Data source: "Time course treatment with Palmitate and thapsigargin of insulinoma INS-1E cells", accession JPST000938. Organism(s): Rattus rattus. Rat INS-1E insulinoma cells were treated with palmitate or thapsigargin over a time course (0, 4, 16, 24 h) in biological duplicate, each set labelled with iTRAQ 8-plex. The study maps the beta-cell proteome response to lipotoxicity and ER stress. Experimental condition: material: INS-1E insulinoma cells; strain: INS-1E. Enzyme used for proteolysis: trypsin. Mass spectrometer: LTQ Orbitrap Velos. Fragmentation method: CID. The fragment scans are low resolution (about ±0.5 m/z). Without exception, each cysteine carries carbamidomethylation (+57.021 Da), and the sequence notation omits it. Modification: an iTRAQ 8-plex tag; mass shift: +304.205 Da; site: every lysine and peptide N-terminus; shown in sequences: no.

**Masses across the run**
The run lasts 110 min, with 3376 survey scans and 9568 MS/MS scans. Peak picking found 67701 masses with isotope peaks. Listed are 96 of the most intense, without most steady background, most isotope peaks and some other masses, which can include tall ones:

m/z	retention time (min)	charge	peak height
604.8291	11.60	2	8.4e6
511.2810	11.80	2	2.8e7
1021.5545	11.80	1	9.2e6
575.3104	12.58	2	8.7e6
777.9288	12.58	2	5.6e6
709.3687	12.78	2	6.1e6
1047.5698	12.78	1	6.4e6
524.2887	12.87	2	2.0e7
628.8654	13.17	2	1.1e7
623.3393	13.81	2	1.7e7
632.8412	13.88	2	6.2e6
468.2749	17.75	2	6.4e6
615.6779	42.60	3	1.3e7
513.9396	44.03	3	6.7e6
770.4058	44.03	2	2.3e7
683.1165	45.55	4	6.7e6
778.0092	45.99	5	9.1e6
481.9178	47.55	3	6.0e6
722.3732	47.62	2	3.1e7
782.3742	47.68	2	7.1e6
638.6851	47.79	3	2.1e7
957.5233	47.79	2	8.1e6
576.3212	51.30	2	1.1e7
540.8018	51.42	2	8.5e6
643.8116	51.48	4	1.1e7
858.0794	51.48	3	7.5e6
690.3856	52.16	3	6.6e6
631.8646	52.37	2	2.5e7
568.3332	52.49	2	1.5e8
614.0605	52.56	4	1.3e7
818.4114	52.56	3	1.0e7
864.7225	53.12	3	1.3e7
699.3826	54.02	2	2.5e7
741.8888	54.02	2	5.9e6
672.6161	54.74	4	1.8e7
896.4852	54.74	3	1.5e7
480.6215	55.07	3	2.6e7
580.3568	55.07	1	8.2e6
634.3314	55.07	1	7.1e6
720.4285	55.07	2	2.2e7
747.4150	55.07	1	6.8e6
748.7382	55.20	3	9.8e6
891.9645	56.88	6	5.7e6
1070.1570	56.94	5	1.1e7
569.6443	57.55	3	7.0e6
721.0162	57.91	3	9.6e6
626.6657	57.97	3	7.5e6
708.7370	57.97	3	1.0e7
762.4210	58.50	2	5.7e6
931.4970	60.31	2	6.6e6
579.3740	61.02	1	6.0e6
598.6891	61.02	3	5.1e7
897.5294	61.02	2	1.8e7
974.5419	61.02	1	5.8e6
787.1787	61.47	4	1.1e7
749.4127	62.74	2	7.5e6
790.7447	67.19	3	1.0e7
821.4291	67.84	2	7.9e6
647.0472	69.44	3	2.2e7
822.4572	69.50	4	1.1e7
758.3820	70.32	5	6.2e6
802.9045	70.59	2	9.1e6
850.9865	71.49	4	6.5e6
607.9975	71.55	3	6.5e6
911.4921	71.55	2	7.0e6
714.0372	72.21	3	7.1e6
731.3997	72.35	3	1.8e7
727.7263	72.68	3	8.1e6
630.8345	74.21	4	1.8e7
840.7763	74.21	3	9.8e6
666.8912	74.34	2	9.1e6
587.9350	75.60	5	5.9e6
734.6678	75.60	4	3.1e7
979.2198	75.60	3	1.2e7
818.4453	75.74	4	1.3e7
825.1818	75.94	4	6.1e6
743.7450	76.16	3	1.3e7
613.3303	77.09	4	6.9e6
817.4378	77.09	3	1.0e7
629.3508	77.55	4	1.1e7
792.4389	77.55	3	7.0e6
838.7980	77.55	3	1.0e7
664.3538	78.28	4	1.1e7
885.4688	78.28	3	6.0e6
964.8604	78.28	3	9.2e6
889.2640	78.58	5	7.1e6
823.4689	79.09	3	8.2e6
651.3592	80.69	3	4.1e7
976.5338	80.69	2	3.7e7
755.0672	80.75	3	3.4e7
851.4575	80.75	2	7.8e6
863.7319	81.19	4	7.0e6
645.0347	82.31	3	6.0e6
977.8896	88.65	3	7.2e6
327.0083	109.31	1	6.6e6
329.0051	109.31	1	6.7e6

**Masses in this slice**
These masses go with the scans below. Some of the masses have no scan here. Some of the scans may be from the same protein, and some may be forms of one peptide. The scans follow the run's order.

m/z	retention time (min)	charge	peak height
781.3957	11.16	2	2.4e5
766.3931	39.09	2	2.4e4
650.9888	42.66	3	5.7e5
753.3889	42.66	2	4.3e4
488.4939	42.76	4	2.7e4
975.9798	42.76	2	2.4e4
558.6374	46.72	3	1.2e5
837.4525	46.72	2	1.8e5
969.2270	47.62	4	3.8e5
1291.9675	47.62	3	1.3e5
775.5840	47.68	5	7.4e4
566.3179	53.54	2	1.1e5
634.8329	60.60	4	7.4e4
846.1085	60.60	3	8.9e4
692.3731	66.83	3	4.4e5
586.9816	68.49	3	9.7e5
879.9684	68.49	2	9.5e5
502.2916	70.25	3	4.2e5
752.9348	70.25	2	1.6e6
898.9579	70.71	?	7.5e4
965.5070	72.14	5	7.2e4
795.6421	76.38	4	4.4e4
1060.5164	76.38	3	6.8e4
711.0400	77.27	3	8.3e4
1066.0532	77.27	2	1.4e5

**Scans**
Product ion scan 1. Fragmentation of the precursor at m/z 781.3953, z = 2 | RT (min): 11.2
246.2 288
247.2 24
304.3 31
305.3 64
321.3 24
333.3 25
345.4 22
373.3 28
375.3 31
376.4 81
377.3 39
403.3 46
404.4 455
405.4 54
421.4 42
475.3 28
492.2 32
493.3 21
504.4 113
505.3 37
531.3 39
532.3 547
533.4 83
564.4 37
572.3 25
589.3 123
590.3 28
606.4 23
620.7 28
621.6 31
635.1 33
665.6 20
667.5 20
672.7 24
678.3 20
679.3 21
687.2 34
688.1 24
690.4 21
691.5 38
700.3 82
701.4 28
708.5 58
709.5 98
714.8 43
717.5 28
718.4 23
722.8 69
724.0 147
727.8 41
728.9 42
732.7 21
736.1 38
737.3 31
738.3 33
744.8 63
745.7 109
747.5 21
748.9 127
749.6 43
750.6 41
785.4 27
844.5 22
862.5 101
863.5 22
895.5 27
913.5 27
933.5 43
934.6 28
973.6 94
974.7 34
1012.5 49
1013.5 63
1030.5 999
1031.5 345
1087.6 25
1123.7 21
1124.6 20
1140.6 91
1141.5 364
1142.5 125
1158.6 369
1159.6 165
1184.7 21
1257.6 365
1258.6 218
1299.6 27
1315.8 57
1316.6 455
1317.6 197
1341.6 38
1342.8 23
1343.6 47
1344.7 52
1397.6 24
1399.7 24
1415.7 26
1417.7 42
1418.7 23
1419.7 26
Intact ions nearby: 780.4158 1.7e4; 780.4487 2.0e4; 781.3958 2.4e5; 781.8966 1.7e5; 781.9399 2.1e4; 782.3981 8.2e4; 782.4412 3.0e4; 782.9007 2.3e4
Proposed sequence: VQPASGENGGDAR (99%)
Protein: Oxysterol-binding protein (Osbp, D4A9D8, Rattus norvegicus)
Marked peaks: y2 (246.2) | a1 (376.4) | b1 (404.4) | b1 iso1 (405.4) | y5 (475.3) | a2 (504.4) | b2 (532.3) | b2 iso1 (533.4) | y6-NH3 (572.3) | y6 (589.3) | y6 iso1 (590.3) | y7-H2O or b4 (700.3) | y9 (862.5) | y9 iso1 (863.5) | y10 (933.5) | y10 iso1 (934.6) | b7 (973.6) | b7 iso1 (974.7) | y11-H2O (1012.5) | y11-NH3 (1013.5) | y11 (1030.5) | y11 iso1 (1031.5) | b8 (1087.6) | y12-H2O (1140.6) | y12-NH3 (1141.5) | y12-NH3 iso1 (1142.5) | y12 (1158.6) | y12 iso1 (1159.6) | b10-NH3 (1184.7) | b11-NH3 (1299.6) | b11 (1316.6) | b11 iso1 (1317.6)

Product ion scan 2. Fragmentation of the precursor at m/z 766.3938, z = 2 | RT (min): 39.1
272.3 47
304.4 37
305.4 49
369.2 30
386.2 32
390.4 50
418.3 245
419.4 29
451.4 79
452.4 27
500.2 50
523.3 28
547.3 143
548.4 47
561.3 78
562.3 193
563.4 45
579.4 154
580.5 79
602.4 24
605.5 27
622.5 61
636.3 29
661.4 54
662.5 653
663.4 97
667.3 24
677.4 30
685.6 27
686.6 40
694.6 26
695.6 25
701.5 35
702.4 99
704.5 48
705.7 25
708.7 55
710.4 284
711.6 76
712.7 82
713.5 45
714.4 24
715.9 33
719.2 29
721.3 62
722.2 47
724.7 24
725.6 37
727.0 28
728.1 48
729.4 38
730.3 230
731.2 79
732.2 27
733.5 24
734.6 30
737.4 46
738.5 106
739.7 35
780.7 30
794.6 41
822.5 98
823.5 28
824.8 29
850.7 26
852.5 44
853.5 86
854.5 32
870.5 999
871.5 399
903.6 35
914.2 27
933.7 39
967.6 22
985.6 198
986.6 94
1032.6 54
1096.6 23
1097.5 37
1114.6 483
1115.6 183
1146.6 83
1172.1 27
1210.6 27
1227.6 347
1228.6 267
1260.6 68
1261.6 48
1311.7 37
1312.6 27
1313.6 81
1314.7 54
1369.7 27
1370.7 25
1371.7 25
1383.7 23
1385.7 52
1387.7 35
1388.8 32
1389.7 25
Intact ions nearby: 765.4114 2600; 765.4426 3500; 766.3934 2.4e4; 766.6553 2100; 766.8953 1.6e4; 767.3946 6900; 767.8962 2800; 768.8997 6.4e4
Proposed sequence: IEDCPINNPR (99%)
Protein: Adenomatous polyposis coli protein (Apc, P70478, Rattus norvegicus)
Marked peaks: y2 (272.3) | y3-NH3 (369.2) | y3 (386.2) | a1 (390.4) | b1 (418.3) | b1 iso1 (419.4) | b2 (547.3) | b2 iso1 (548.4) | b3 (662.5) | b3 iso1 (663.4) | y6 (710.4) | y6 iso1 (711.6) | b4 (822.5) | b4 iso1 (823.5) | y7-NH3 (853.5) | y7-NH3 iso1 (854.5) | y7 (870.5) | y7 iso1 (871.5) | y8-H2O (967.6) | y8 (985.6) | y8 iso1 (986.6) | b6 (1032.6) | y9-H2O (1096.6) | y9-NH3 (1097.5) | y9 (1114.6) | y9 iso1 (1115.6) | b7 (1146.6) | b8 (1260.6) | b8 iso1 (1261.6)

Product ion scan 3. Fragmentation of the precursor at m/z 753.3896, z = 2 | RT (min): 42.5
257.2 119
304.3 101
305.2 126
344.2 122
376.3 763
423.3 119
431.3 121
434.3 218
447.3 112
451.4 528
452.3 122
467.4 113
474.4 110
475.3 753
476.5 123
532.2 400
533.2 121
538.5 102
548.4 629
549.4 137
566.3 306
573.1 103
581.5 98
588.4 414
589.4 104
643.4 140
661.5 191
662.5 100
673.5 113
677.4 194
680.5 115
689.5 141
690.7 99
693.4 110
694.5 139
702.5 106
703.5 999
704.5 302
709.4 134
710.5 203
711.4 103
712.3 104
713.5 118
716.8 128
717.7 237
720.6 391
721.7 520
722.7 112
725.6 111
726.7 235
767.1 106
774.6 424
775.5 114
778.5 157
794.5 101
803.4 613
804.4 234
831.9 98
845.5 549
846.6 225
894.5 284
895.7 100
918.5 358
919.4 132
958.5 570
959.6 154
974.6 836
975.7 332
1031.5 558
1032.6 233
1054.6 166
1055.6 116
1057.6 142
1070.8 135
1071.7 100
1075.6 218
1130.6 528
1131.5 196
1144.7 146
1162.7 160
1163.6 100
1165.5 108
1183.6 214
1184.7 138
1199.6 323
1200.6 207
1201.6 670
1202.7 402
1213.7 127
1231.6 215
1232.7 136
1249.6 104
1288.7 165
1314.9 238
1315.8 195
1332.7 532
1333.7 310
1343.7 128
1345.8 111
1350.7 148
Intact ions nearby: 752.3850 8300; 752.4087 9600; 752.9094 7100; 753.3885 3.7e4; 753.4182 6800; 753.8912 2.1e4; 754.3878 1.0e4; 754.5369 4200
Proposed sequence: AVIDAAETSSTH (99%)
Protein: E3 ubiquitin/ISG15 ligase TRIM25 (Trim25, Q6P7B3, Rattus norvegicus)
Marked peaks: y2 (257.2) | y3 (344.2) | b1 (376.3) | y4 (431.3) | a2 (447.3) | b2 (475.3) | b2 iso1 (476.5) | y5 (532.2) | y5 iso1 (533.2) | b3 (588.4) | b3 iso1 (589.4) | y6 (661.5) | y6 iso1 (662.5) | b4 (703.5) | b4 iso1 (704.5) | b5 (774.6) | b5 iso1 (775.5) | y8 (803.4) | y8 iso1 (804.4) | b6 (845.5) | b6 iso1 (846.6) | y9 (918.5) | y9 iso1 (919.4) | b7 (974.6) | b7 iso1 (975.7) | y10 (1031.5) | y10 iso1 (1032.6) | b8-H2O (1057.6) | b8 (1075.6) | y11 (1130.6) | y11 iso1 (1131.5) | b9-H2O (1144.7) | b9 (1162.7) | b9 iso1 (1163.6) | b10-H2O (1231.6) | b10-H2O iso1 (1232.7) | b11 (1350.7)

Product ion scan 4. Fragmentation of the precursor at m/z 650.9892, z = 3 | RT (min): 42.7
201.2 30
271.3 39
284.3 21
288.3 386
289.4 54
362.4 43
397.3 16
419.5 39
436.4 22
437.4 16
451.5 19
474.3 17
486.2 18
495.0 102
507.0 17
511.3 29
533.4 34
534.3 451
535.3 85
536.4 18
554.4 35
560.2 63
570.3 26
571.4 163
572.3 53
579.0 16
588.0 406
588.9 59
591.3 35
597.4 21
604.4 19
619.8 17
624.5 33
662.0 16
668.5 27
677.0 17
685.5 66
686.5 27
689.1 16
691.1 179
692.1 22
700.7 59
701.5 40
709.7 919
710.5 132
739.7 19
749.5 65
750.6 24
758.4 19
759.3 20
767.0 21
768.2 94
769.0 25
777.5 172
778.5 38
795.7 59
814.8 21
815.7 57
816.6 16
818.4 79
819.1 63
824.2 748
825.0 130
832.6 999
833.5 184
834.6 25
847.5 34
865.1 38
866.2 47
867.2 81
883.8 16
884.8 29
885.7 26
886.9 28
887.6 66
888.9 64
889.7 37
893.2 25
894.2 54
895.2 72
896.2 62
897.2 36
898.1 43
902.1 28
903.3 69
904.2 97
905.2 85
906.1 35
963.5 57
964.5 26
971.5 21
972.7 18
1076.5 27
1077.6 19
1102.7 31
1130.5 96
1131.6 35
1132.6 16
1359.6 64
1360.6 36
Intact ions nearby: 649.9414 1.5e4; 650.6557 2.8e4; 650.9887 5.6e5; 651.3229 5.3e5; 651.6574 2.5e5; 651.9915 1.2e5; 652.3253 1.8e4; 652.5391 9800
Proposed sequence: GGDGGEGERFNPGELR (99%)
Protein: Transcription elongation regulator 1 (Tcerg1, A0A0G2K504, Rattus norvegicus)
Marked peaks: y2-NH3 (271.3) | y2 (288.3) | b1 (362.4) | b2 (419.5) | y4 (474.3) | y8^2 (495.0) | b3 (534.3) | b3 iso1 (535.3) | y5-NH3 (554.4) | y5 (571.4) | y5 iso1 (572.3) | y10^2 (588.0) | b4 (591.3) | y6 (685.5) | y6 iso1 (686.5) | b11^2 (691.1) | y13^2 (709.7) | a6 (749.5) | y14^2 (767.0) | b13^2 (768.2) | b6 (777.5) | b6 iso1 (778.5) | b14^2 or y7 (832.6) | b8 (963.5) | b8 iso1 (964.5)

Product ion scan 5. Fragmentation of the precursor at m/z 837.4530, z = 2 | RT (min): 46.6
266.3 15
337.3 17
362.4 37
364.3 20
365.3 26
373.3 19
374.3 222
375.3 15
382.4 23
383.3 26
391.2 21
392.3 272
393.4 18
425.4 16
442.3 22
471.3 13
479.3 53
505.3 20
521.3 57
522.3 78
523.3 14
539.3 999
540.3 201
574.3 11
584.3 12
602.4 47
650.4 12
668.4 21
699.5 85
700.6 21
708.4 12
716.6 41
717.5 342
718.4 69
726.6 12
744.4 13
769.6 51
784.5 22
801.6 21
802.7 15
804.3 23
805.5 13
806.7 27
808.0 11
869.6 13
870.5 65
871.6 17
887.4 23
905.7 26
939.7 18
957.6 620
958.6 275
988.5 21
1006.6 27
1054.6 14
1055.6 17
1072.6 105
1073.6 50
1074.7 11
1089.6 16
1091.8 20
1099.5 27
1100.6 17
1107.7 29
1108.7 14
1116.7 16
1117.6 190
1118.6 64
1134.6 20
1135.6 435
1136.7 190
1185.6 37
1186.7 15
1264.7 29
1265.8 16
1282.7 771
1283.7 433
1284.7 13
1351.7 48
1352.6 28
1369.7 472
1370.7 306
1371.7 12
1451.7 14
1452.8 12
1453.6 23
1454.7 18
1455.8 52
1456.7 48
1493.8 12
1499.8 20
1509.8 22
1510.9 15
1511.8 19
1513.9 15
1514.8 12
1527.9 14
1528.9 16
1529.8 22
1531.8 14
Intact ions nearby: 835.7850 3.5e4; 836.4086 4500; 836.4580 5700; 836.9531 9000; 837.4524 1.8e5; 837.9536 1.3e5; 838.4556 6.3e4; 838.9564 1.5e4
Proposed sequence: SPLDSTTEPPAVR (99%)
Protein: SEC24 homolog C, COPII coat complex component (Sec24c, A0A0G2K626, Rattus norvegicus)
Marked peaks: b1 (392.3) | b1 iso1 (393.4) | y4 (442.3) | y9^2 (479.3) | y5-H2O (521.3) | y5-NH3 (522.3) | y5-NH3 iso1 (523.3) | y5 (539.3) | y5 iso1 (540.3) | b3 (602.4) | y6 (668.4) | b4-H2O (699.5) | b4-H2O iso1 (700.6) | b4 (717.5) | b4 iso1 (718.4) | y7 (769.6) | b5 (804.3) | b5 iso1 (805.5) | y8 (870.5) | y8 iso1 (871.6) | b6-H2O (887.4) | b6 (905.7) | y9 (957.6) | y9 iso1 (958.6) | b7-H2O (988.5) | b7 (1006.6) | y10 (1072.6) | y10 iso1 (1073.6) | a8 (1107.7) | b8-H2O (1117.6) | b8-H2O iso1 (1118.6) | b8 (1135.6) | b8 iso1 (1136.7) | y11 (1185.6) | y11 iso1 (1186.7) | y12-H2O (1264.7) | y12 (1282.7) | y12 iso1 (1283.7) | b12 (1499.8)

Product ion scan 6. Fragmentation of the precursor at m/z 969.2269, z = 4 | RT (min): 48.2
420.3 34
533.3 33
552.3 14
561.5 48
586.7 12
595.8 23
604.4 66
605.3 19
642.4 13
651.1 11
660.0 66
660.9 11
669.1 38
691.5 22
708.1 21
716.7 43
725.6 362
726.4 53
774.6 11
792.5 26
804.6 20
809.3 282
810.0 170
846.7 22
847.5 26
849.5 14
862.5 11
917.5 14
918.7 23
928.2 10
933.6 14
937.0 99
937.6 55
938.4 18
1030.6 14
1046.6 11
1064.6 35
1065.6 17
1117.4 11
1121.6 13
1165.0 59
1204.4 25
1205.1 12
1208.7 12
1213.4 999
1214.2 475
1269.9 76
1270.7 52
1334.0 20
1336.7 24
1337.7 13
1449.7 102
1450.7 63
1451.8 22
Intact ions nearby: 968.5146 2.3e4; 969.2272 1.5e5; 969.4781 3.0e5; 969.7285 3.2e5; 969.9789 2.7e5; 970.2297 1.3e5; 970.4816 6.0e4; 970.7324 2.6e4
Proposed sequence: DLASTGSQGSQLPPPQAQAQPSGTGGSVSGPDRYDR (90%)
Protein: Interferon regulatory factor 2 binding protein 1 (Irf2bp1, D4AAZ8, Rattus norvegicus)
Marked peaks: b1 (420.3) | b3 (604.4) | b3 iso1 (605.3) | b4 (691.5) | b12^2 (725.6) | b5 (792.5) | y24^3 (809.3) | y28^3 (937.6) | y23^2 (1165.0) | y24^2 (1213.4) | y25^2 (1269.9) | b11 (1336.7) | b11 iso1 (1337.7) | b12 (1449.7) | b12 iso1 (1450.7)

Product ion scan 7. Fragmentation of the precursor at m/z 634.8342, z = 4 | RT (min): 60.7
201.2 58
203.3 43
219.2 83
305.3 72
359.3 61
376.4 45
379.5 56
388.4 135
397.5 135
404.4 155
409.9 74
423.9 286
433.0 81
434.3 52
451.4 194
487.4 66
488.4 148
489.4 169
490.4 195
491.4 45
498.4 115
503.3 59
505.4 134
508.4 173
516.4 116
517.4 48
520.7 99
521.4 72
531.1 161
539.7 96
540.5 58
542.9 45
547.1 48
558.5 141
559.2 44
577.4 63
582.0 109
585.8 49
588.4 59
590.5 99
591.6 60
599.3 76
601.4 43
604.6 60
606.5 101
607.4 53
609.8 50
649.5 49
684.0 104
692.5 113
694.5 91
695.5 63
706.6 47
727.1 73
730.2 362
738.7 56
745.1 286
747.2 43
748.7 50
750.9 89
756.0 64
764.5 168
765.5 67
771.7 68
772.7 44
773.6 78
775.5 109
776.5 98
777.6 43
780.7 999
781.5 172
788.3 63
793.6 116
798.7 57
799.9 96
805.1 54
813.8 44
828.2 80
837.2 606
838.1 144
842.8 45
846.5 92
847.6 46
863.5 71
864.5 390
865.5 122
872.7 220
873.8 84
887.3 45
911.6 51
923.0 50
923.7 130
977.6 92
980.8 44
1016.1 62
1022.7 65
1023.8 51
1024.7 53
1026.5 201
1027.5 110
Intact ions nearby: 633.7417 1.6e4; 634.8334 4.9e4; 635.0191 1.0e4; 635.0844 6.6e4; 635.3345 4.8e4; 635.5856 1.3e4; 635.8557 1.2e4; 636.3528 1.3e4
Proposed sequence: GQSDTAITKDM[Oxidation]FEEALR (99%)
Protein: DNA replication licensing factor MCM4 (Mcm4, A6JSR9, Rattus norvegicus)
Marked peaks: y3 (359.3) | y4 (488.4) | b2 (490.4) | b2 iso1 (491.4) | b8-H2O^2 (531.1) | b3 (577.4) | y5-H2O (599.3) | b4 (692.5) | y9^2 (730.2) | b9^2 (756.0) | y6 (764.5) | b5-H2O (775.5) | y10^2 (780.7) | b5 (793.6) | y11^2 (837.2) | b6-H2O (846.5) | b6-H2O iso1 (847.6) | b6 (864.5) | b6 iso1 (865.5) | y12^2 (872.7) | y7 (911.6) | b7 (977.6) | y8 (1026.5) | y8 iso1 (1027.5)

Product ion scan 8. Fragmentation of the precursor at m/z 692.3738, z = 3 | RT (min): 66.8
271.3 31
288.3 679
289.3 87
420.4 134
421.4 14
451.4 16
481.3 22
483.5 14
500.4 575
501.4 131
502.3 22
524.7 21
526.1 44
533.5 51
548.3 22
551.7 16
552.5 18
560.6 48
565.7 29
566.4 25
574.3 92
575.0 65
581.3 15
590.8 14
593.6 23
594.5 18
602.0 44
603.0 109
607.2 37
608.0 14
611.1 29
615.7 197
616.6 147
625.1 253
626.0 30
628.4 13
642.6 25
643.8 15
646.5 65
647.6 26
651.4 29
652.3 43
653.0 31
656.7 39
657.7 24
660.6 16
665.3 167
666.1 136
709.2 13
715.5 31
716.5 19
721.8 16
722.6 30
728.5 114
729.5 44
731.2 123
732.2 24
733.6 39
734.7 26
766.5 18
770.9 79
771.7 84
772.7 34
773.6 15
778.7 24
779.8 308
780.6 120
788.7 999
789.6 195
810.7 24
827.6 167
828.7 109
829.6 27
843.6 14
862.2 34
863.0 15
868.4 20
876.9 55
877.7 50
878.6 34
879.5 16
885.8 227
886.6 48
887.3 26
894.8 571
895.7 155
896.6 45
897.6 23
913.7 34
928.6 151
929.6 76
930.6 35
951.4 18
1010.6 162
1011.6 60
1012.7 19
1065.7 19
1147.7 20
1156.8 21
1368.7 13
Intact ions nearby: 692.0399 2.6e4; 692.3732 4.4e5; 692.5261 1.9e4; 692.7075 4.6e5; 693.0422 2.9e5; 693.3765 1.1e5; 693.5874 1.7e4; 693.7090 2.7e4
Proposed sequence: DLLSYNHTVLDPDLR (99%)
Protein: Protein SDA1 homolog (Sdad1, Q5XIQ5, Rattus norvegicus)
Marked peaks: y2-NH3 (271.3) | y2 (288.3) | b1 (420.4) | b1 iso1 (421.4) | y4 (500.4) | y4 iso1 (501.4) | b7^2 (574.3) | b8^2 (625.1) | b3 (646.5) | b3 iso1 (647.6) | y6 (728.5) | y6 iso1 (729.5) | b10^2 (731.2) | b4 (733.6) | b11-H2O^2 (779.8) | b11^2 (788.7) | y7 (827.6) | b13-H2O^2 (885.8) | b13^2 (894.8) | y8 (928.6) | y8 iso1 (929.6) | b6 (1010.6) | b6 iso1 (1011.6) | y9 (1065.7) | b7 (1147.7)

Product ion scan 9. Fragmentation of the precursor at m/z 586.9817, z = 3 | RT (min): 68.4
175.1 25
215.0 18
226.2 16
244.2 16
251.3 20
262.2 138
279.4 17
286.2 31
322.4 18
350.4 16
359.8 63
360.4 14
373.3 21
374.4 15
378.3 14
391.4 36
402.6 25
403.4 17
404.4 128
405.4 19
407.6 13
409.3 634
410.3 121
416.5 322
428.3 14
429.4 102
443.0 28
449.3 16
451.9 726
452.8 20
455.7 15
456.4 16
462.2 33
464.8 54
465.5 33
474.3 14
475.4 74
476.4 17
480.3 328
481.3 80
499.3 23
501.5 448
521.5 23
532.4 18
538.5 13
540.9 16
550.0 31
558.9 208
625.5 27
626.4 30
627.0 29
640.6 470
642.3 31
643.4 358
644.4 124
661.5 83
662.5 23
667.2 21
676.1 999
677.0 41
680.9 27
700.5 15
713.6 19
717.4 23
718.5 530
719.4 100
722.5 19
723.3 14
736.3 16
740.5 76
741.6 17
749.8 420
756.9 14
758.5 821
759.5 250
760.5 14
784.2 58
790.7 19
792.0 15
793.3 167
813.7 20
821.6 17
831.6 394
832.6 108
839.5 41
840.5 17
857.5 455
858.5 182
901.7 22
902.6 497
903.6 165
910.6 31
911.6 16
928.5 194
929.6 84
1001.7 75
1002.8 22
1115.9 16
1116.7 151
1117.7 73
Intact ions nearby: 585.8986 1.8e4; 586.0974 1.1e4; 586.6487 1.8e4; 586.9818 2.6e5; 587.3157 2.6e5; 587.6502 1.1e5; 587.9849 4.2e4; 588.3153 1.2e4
Proposed sequence: VAGEGLAVDYAFSR (99%)
Protein: AP-3 complex subunit beta (Ap3b2, A0ABK0LE23, Rattus norvegicus)
Marked peaks: y1 (175.1) | y2 (262.2) | y3-H2O (391.4) | b1 (404.4) | b1 iso1 (405.4) | y3 (409.3) | y3 iso1 (410.3) | b6^2 (416.5) | y7^2 (429.4) | b7-H2O^2 (443.0) | b7^2 (451.9) | y4-H2O (462.2) | y8^2 (464.8) | b2 (475.4) | b2 iso1 (476.4) | y4 (480.3) | y4 iso1 (481.3) | b8^2 (501.5) | y9^2 (521.5) | b9^2 (558.9) | y5-H2O (625.5) | y5-NH3 (626.4) | b10^2 (640.6) | y5 (643.4) | y5 iso1 (644.4) | b4 (661.5) | b4 iso1 (662.5) | b11^2 (676.1) | b5 (718.5) | b5 iso1 (719.4) | b12^2 (749.8) | y6 (758.5) | y6 iso1 (759.5) | b13^2 (793.3) | b6 (831.6) | b6 iso1 (832.6) | y7-H2O (839.5) | y7-H2O iso1 (840.5) | y7 (857.5) | y7 iso1 (858.5) | b7 (902.6) | b7 iso1 (903.6) | y8-H2O (910.6) | y8-H2O iso1 (911.6) | y8 (928.5) | y8 iso1 (929.6) | b8 (1001.7) | b8 iso1 (1002.8) | b9 (1116.7) | b9 iso1 (1117.7)

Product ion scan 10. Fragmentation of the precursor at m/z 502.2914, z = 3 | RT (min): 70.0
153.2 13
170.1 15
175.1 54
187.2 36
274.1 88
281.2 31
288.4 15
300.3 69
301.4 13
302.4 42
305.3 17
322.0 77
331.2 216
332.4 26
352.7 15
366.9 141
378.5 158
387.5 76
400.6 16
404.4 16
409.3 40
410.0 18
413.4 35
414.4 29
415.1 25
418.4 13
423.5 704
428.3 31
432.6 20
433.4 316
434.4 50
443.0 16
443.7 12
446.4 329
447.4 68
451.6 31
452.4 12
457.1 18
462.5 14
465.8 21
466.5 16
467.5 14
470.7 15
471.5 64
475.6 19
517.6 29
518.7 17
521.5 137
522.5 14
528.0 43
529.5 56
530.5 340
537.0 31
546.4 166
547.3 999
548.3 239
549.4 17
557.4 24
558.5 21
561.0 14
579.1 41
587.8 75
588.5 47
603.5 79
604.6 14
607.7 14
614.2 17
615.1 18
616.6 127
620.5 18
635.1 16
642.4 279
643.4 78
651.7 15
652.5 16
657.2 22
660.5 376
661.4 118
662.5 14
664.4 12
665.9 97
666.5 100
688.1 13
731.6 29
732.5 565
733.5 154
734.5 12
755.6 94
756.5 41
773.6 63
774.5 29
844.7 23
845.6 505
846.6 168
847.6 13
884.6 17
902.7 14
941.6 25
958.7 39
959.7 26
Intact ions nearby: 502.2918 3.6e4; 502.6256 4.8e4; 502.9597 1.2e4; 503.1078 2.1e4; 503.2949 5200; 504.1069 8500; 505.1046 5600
Proposed sequence: QLGELLTDGVR (99%)
Protein: Interferon regulatory factor 2 binding protein 1 (Irf2bp1, D4AAZ8, Rattus norvegicus)
Marked peaks: y1 (175.1) | y5^2 or y2 (274.1) | y3 (331.2) | b4^2 (366.9) | y7-H2O^2 (378.5) | y7^2 (387.5) | b5^2 (423.5) | y4-H2O (428.3) | b1 (433.4) | b1 iso1 (434.4) | y4 (446.4) | y4 iso1 (447.4) | b7-H2O^2 (521.5) | b7^2 (530.5) | y10^2 (537.0) | b2 (546.4) | y5 (547.3) | y5 iso1 (548.3) | b3 (603.5) | b3 iso1 (604.6) | b9^2 (616.6) | y6-H2O (642.4) | y6 (660.5) | y6 iso1 (661.4) | b10^2 (665.9) | b4 (732.5) | b4 iso1 (733.5) | y7-H2O (755.6) | y7 (773.6) | y7 iso1 (774.5) | b5 (845.6) | b5 iso1 (846.6) | b6 (958.7)

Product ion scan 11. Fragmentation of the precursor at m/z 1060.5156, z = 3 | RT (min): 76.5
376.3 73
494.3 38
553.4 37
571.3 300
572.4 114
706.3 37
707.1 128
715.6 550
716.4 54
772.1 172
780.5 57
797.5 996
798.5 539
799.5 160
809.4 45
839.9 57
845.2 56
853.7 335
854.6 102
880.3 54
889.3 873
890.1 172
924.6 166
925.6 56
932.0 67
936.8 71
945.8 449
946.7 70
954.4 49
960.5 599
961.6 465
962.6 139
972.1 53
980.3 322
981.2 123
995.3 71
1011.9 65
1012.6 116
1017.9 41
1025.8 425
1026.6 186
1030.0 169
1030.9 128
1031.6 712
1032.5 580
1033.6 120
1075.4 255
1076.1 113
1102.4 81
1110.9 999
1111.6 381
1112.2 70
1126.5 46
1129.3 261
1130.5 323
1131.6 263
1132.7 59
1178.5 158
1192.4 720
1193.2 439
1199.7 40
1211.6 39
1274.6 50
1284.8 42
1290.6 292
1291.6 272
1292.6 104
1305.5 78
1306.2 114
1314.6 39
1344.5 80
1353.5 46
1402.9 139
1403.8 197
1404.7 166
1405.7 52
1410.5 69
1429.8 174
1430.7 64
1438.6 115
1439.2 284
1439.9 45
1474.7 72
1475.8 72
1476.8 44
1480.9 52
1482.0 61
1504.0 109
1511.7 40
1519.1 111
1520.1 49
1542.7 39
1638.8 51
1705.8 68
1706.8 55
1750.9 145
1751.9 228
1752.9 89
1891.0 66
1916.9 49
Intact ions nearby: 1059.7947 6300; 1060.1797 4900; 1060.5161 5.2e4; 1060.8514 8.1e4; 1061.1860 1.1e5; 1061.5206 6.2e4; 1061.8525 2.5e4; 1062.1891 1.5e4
Proposed sequence: ATW[Dioxidation]NDRFSDIYALCVAYPEPLGER (85%)
Protein: Cullin 2 (Cul2, D4A0H4, Rattus norvegicus)
Marked peaks: b1 (376.3) | y5-H2O (553.4) | y5 (571.3) | y5 iso1 (572.4) | b9^2 (715.6) | b10^2 (772.1) | y7 (797.5) | y7 iso1 (798.5) | b4 (809.4) | b11^2 (853.7) | b12^2 (889.3) | b5 (924.6) | b5 iso1 (925.6) | b13^2 (945.8) | y8 (960.5) | y8 iso1 (961.6) | b14^2 (1025.8) | y9 (1031.6) | y9 iso1 (1032.5) | b15^2 (1075.4) | b16^2 (1110.9) | y10 (1130.5) | y10 iso1 (1131.6) | b17^2 (1192.4) | a7 (1199.7) | y11 (1290.6) | y11 iso1 (1291.6) | b19^2 (1305.5) | b8 (1314.6) | y23^2 (1402.9) | y12 (1403.8) | y12 iso1 (1404.7) | b21^2 (1410.5) | b9 (1429.8) | b9 iso1 (1430.7) | b22^2 (1438.6) | y13 (1474.7) | y13 iso1 (1475.8) | b10 (1542.7) | b11 (1705.8) | b11 iso1 (1706.8) | y15 (1750.9)

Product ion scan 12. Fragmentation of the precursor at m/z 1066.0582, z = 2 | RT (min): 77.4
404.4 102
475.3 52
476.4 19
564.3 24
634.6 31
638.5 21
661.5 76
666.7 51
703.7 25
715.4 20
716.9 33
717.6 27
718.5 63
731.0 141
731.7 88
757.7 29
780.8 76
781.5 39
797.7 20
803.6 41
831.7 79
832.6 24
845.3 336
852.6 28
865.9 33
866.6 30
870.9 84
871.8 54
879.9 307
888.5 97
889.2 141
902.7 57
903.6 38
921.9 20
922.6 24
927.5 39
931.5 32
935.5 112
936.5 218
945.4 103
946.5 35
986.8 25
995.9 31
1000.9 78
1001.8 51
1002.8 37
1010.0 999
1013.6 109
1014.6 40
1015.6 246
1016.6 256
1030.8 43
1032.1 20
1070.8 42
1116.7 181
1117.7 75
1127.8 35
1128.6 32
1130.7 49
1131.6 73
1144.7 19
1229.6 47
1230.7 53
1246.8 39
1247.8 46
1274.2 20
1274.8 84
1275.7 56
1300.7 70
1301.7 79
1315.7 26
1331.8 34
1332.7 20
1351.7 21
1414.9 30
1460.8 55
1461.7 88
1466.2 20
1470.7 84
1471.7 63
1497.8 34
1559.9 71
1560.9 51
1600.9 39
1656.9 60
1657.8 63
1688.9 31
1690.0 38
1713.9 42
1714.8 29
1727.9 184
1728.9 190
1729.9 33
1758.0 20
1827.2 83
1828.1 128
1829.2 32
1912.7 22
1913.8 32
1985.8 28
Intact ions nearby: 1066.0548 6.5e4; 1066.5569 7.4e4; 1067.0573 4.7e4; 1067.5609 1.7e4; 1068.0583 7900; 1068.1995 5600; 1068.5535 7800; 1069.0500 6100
Against scan 9, this peptide measures about 372.18 Da heavier. The peaks in common include scan 9's b1, b2, b4, b5, b6, b7 and b9. Moved by the same mass, divided by the ion's charge: that scan's b12^2 to 935.5 (b15^2 here), y2 to 634.6 (y5 here), y4 to 852.6 (y7 here), y5 to 1015.6 (y8 here), y6 to 1130.7 (y9 here).
Proposed sequence: VAGEGLAVDYAFSRQPF (99%)
Protein: AP-3 complex subunit beta (Ap3b2, A0ABK0LE23, Rattus norvegicus)
Marked peaks: b1 (404.4) | b2 (475.3) | b2 iso1 (476.4) | y5 (634.6) | b4 (661.5) | b5 (718.5) | a6 (803.6) | b6 (831.7) | b6 iso1 (832.6) | y7 (852.6) | b7 (902.7) | b7 iso1 (903.6) | b15^2 (935.5) | y8 (1015.6) | b9 (1116.7) | b9 iso1 (1117.7) | y9 (1130.7) | y10 (1229.6) | y11 (1300.7) | y13 (1470.7) | y13 iso1 (1471.7) | b12 (1497.8) | y15 (1656.9) | y15 iso1 (1657.8) | y16 (1727.9) | y16 iso1 (1728.9)

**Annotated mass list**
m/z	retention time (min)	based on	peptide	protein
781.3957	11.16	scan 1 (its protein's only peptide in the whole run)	VQPASGENGGDAR	Osbp (rests on one peptide)
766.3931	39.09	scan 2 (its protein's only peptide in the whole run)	IEDCPINNPR	Apc (rests on one peptide)
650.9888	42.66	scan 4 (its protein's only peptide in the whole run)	GGDGGEGERFNPGELR	Tcerg1 (rests on one peptide)
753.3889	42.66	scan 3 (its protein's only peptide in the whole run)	AVIDAAETSSTH	Trim25 (rests on one peptide)
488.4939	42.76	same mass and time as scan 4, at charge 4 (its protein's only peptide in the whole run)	GGDGGEGERFNPGELR	Tcerg1 (rests on one peptide)
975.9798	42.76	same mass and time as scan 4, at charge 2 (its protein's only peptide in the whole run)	GGDGGEGERFNPGELR	Tcerg1 (rests on one peptide)
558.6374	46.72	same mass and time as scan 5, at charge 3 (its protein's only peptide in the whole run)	SPLDSTTEPPAVR	Sec24c (rests on one peptide)
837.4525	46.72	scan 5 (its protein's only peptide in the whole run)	SPLDSTTEPPAVR	Sec24c (rests on one peptide)
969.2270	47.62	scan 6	DLASTGSQGSQLPPPQAQAQPSGTGGSVSGPDRYDR	Irf2bp1
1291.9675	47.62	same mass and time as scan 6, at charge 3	DLASTGSQGSQLPPPQAQAQPSGTGGSVSGPDRYDR	Irf2bp1
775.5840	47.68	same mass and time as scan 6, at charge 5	DLASTGSQGSQLPPPQAQAQPSGTGGSVSGPDRYDR	Irf2bp1
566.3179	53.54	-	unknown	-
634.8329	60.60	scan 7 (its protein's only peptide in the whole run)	GQSDTAITKDM[Oxidation]FEEALR	Mcm4 (rests on one peptide)
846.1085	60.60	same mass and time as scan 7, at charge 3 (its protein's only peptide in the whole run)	GQSDTAITKDM[Oxidation]FEEALR	Mcm4 (rests on one peptide)
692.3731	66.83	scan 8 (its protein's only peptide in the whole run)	DLLSYNHTVLDPDLR	Sdad1 (rests on one peptide)
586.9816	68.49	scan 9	VAGEGLAVDYAFSR	Ap3b2
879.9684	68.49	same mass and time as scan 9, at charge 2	VAGEGLAVDYAFSR	Ap3b2
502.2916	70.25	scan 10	QLGELLTDGVR	Irf2bp1
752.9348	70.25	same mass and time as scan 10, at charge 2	QLGELLTDGVR	Irf2bp1
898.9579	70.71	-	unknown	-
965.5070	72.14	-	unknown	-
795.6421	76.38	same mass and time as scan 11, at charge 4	ATW[Dioxidation]NDRFSDIYALCVAYPEPLGER	Cul2
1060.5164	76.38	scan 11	ATW[Dioxidation]NDRFSDIYALCVAYPEPLGER	Cul2
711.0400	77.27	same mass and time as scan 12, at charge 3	VAGEGLAVDYAFSRQPF	Ap3b2
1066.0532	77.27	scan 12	VAGEGLAVDYAFSRQPF	Ap3b2

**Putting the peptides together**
- Scans 6 and 10: 2 peptides of Interferon regulatory factor 2 binding protein 1 (Irf2bp1, D4AAZ8, Rattus norvegicus). These scans cover residues 79-114 and 329-339 of its 584 residues.
- Scans 9 and 12: 2 peptides of AP-3 complex subunit beta (Ap3b2, A0ABK0LE23, Rattus norvegicus). These scans cover residues 909-925 of its 1125 residues.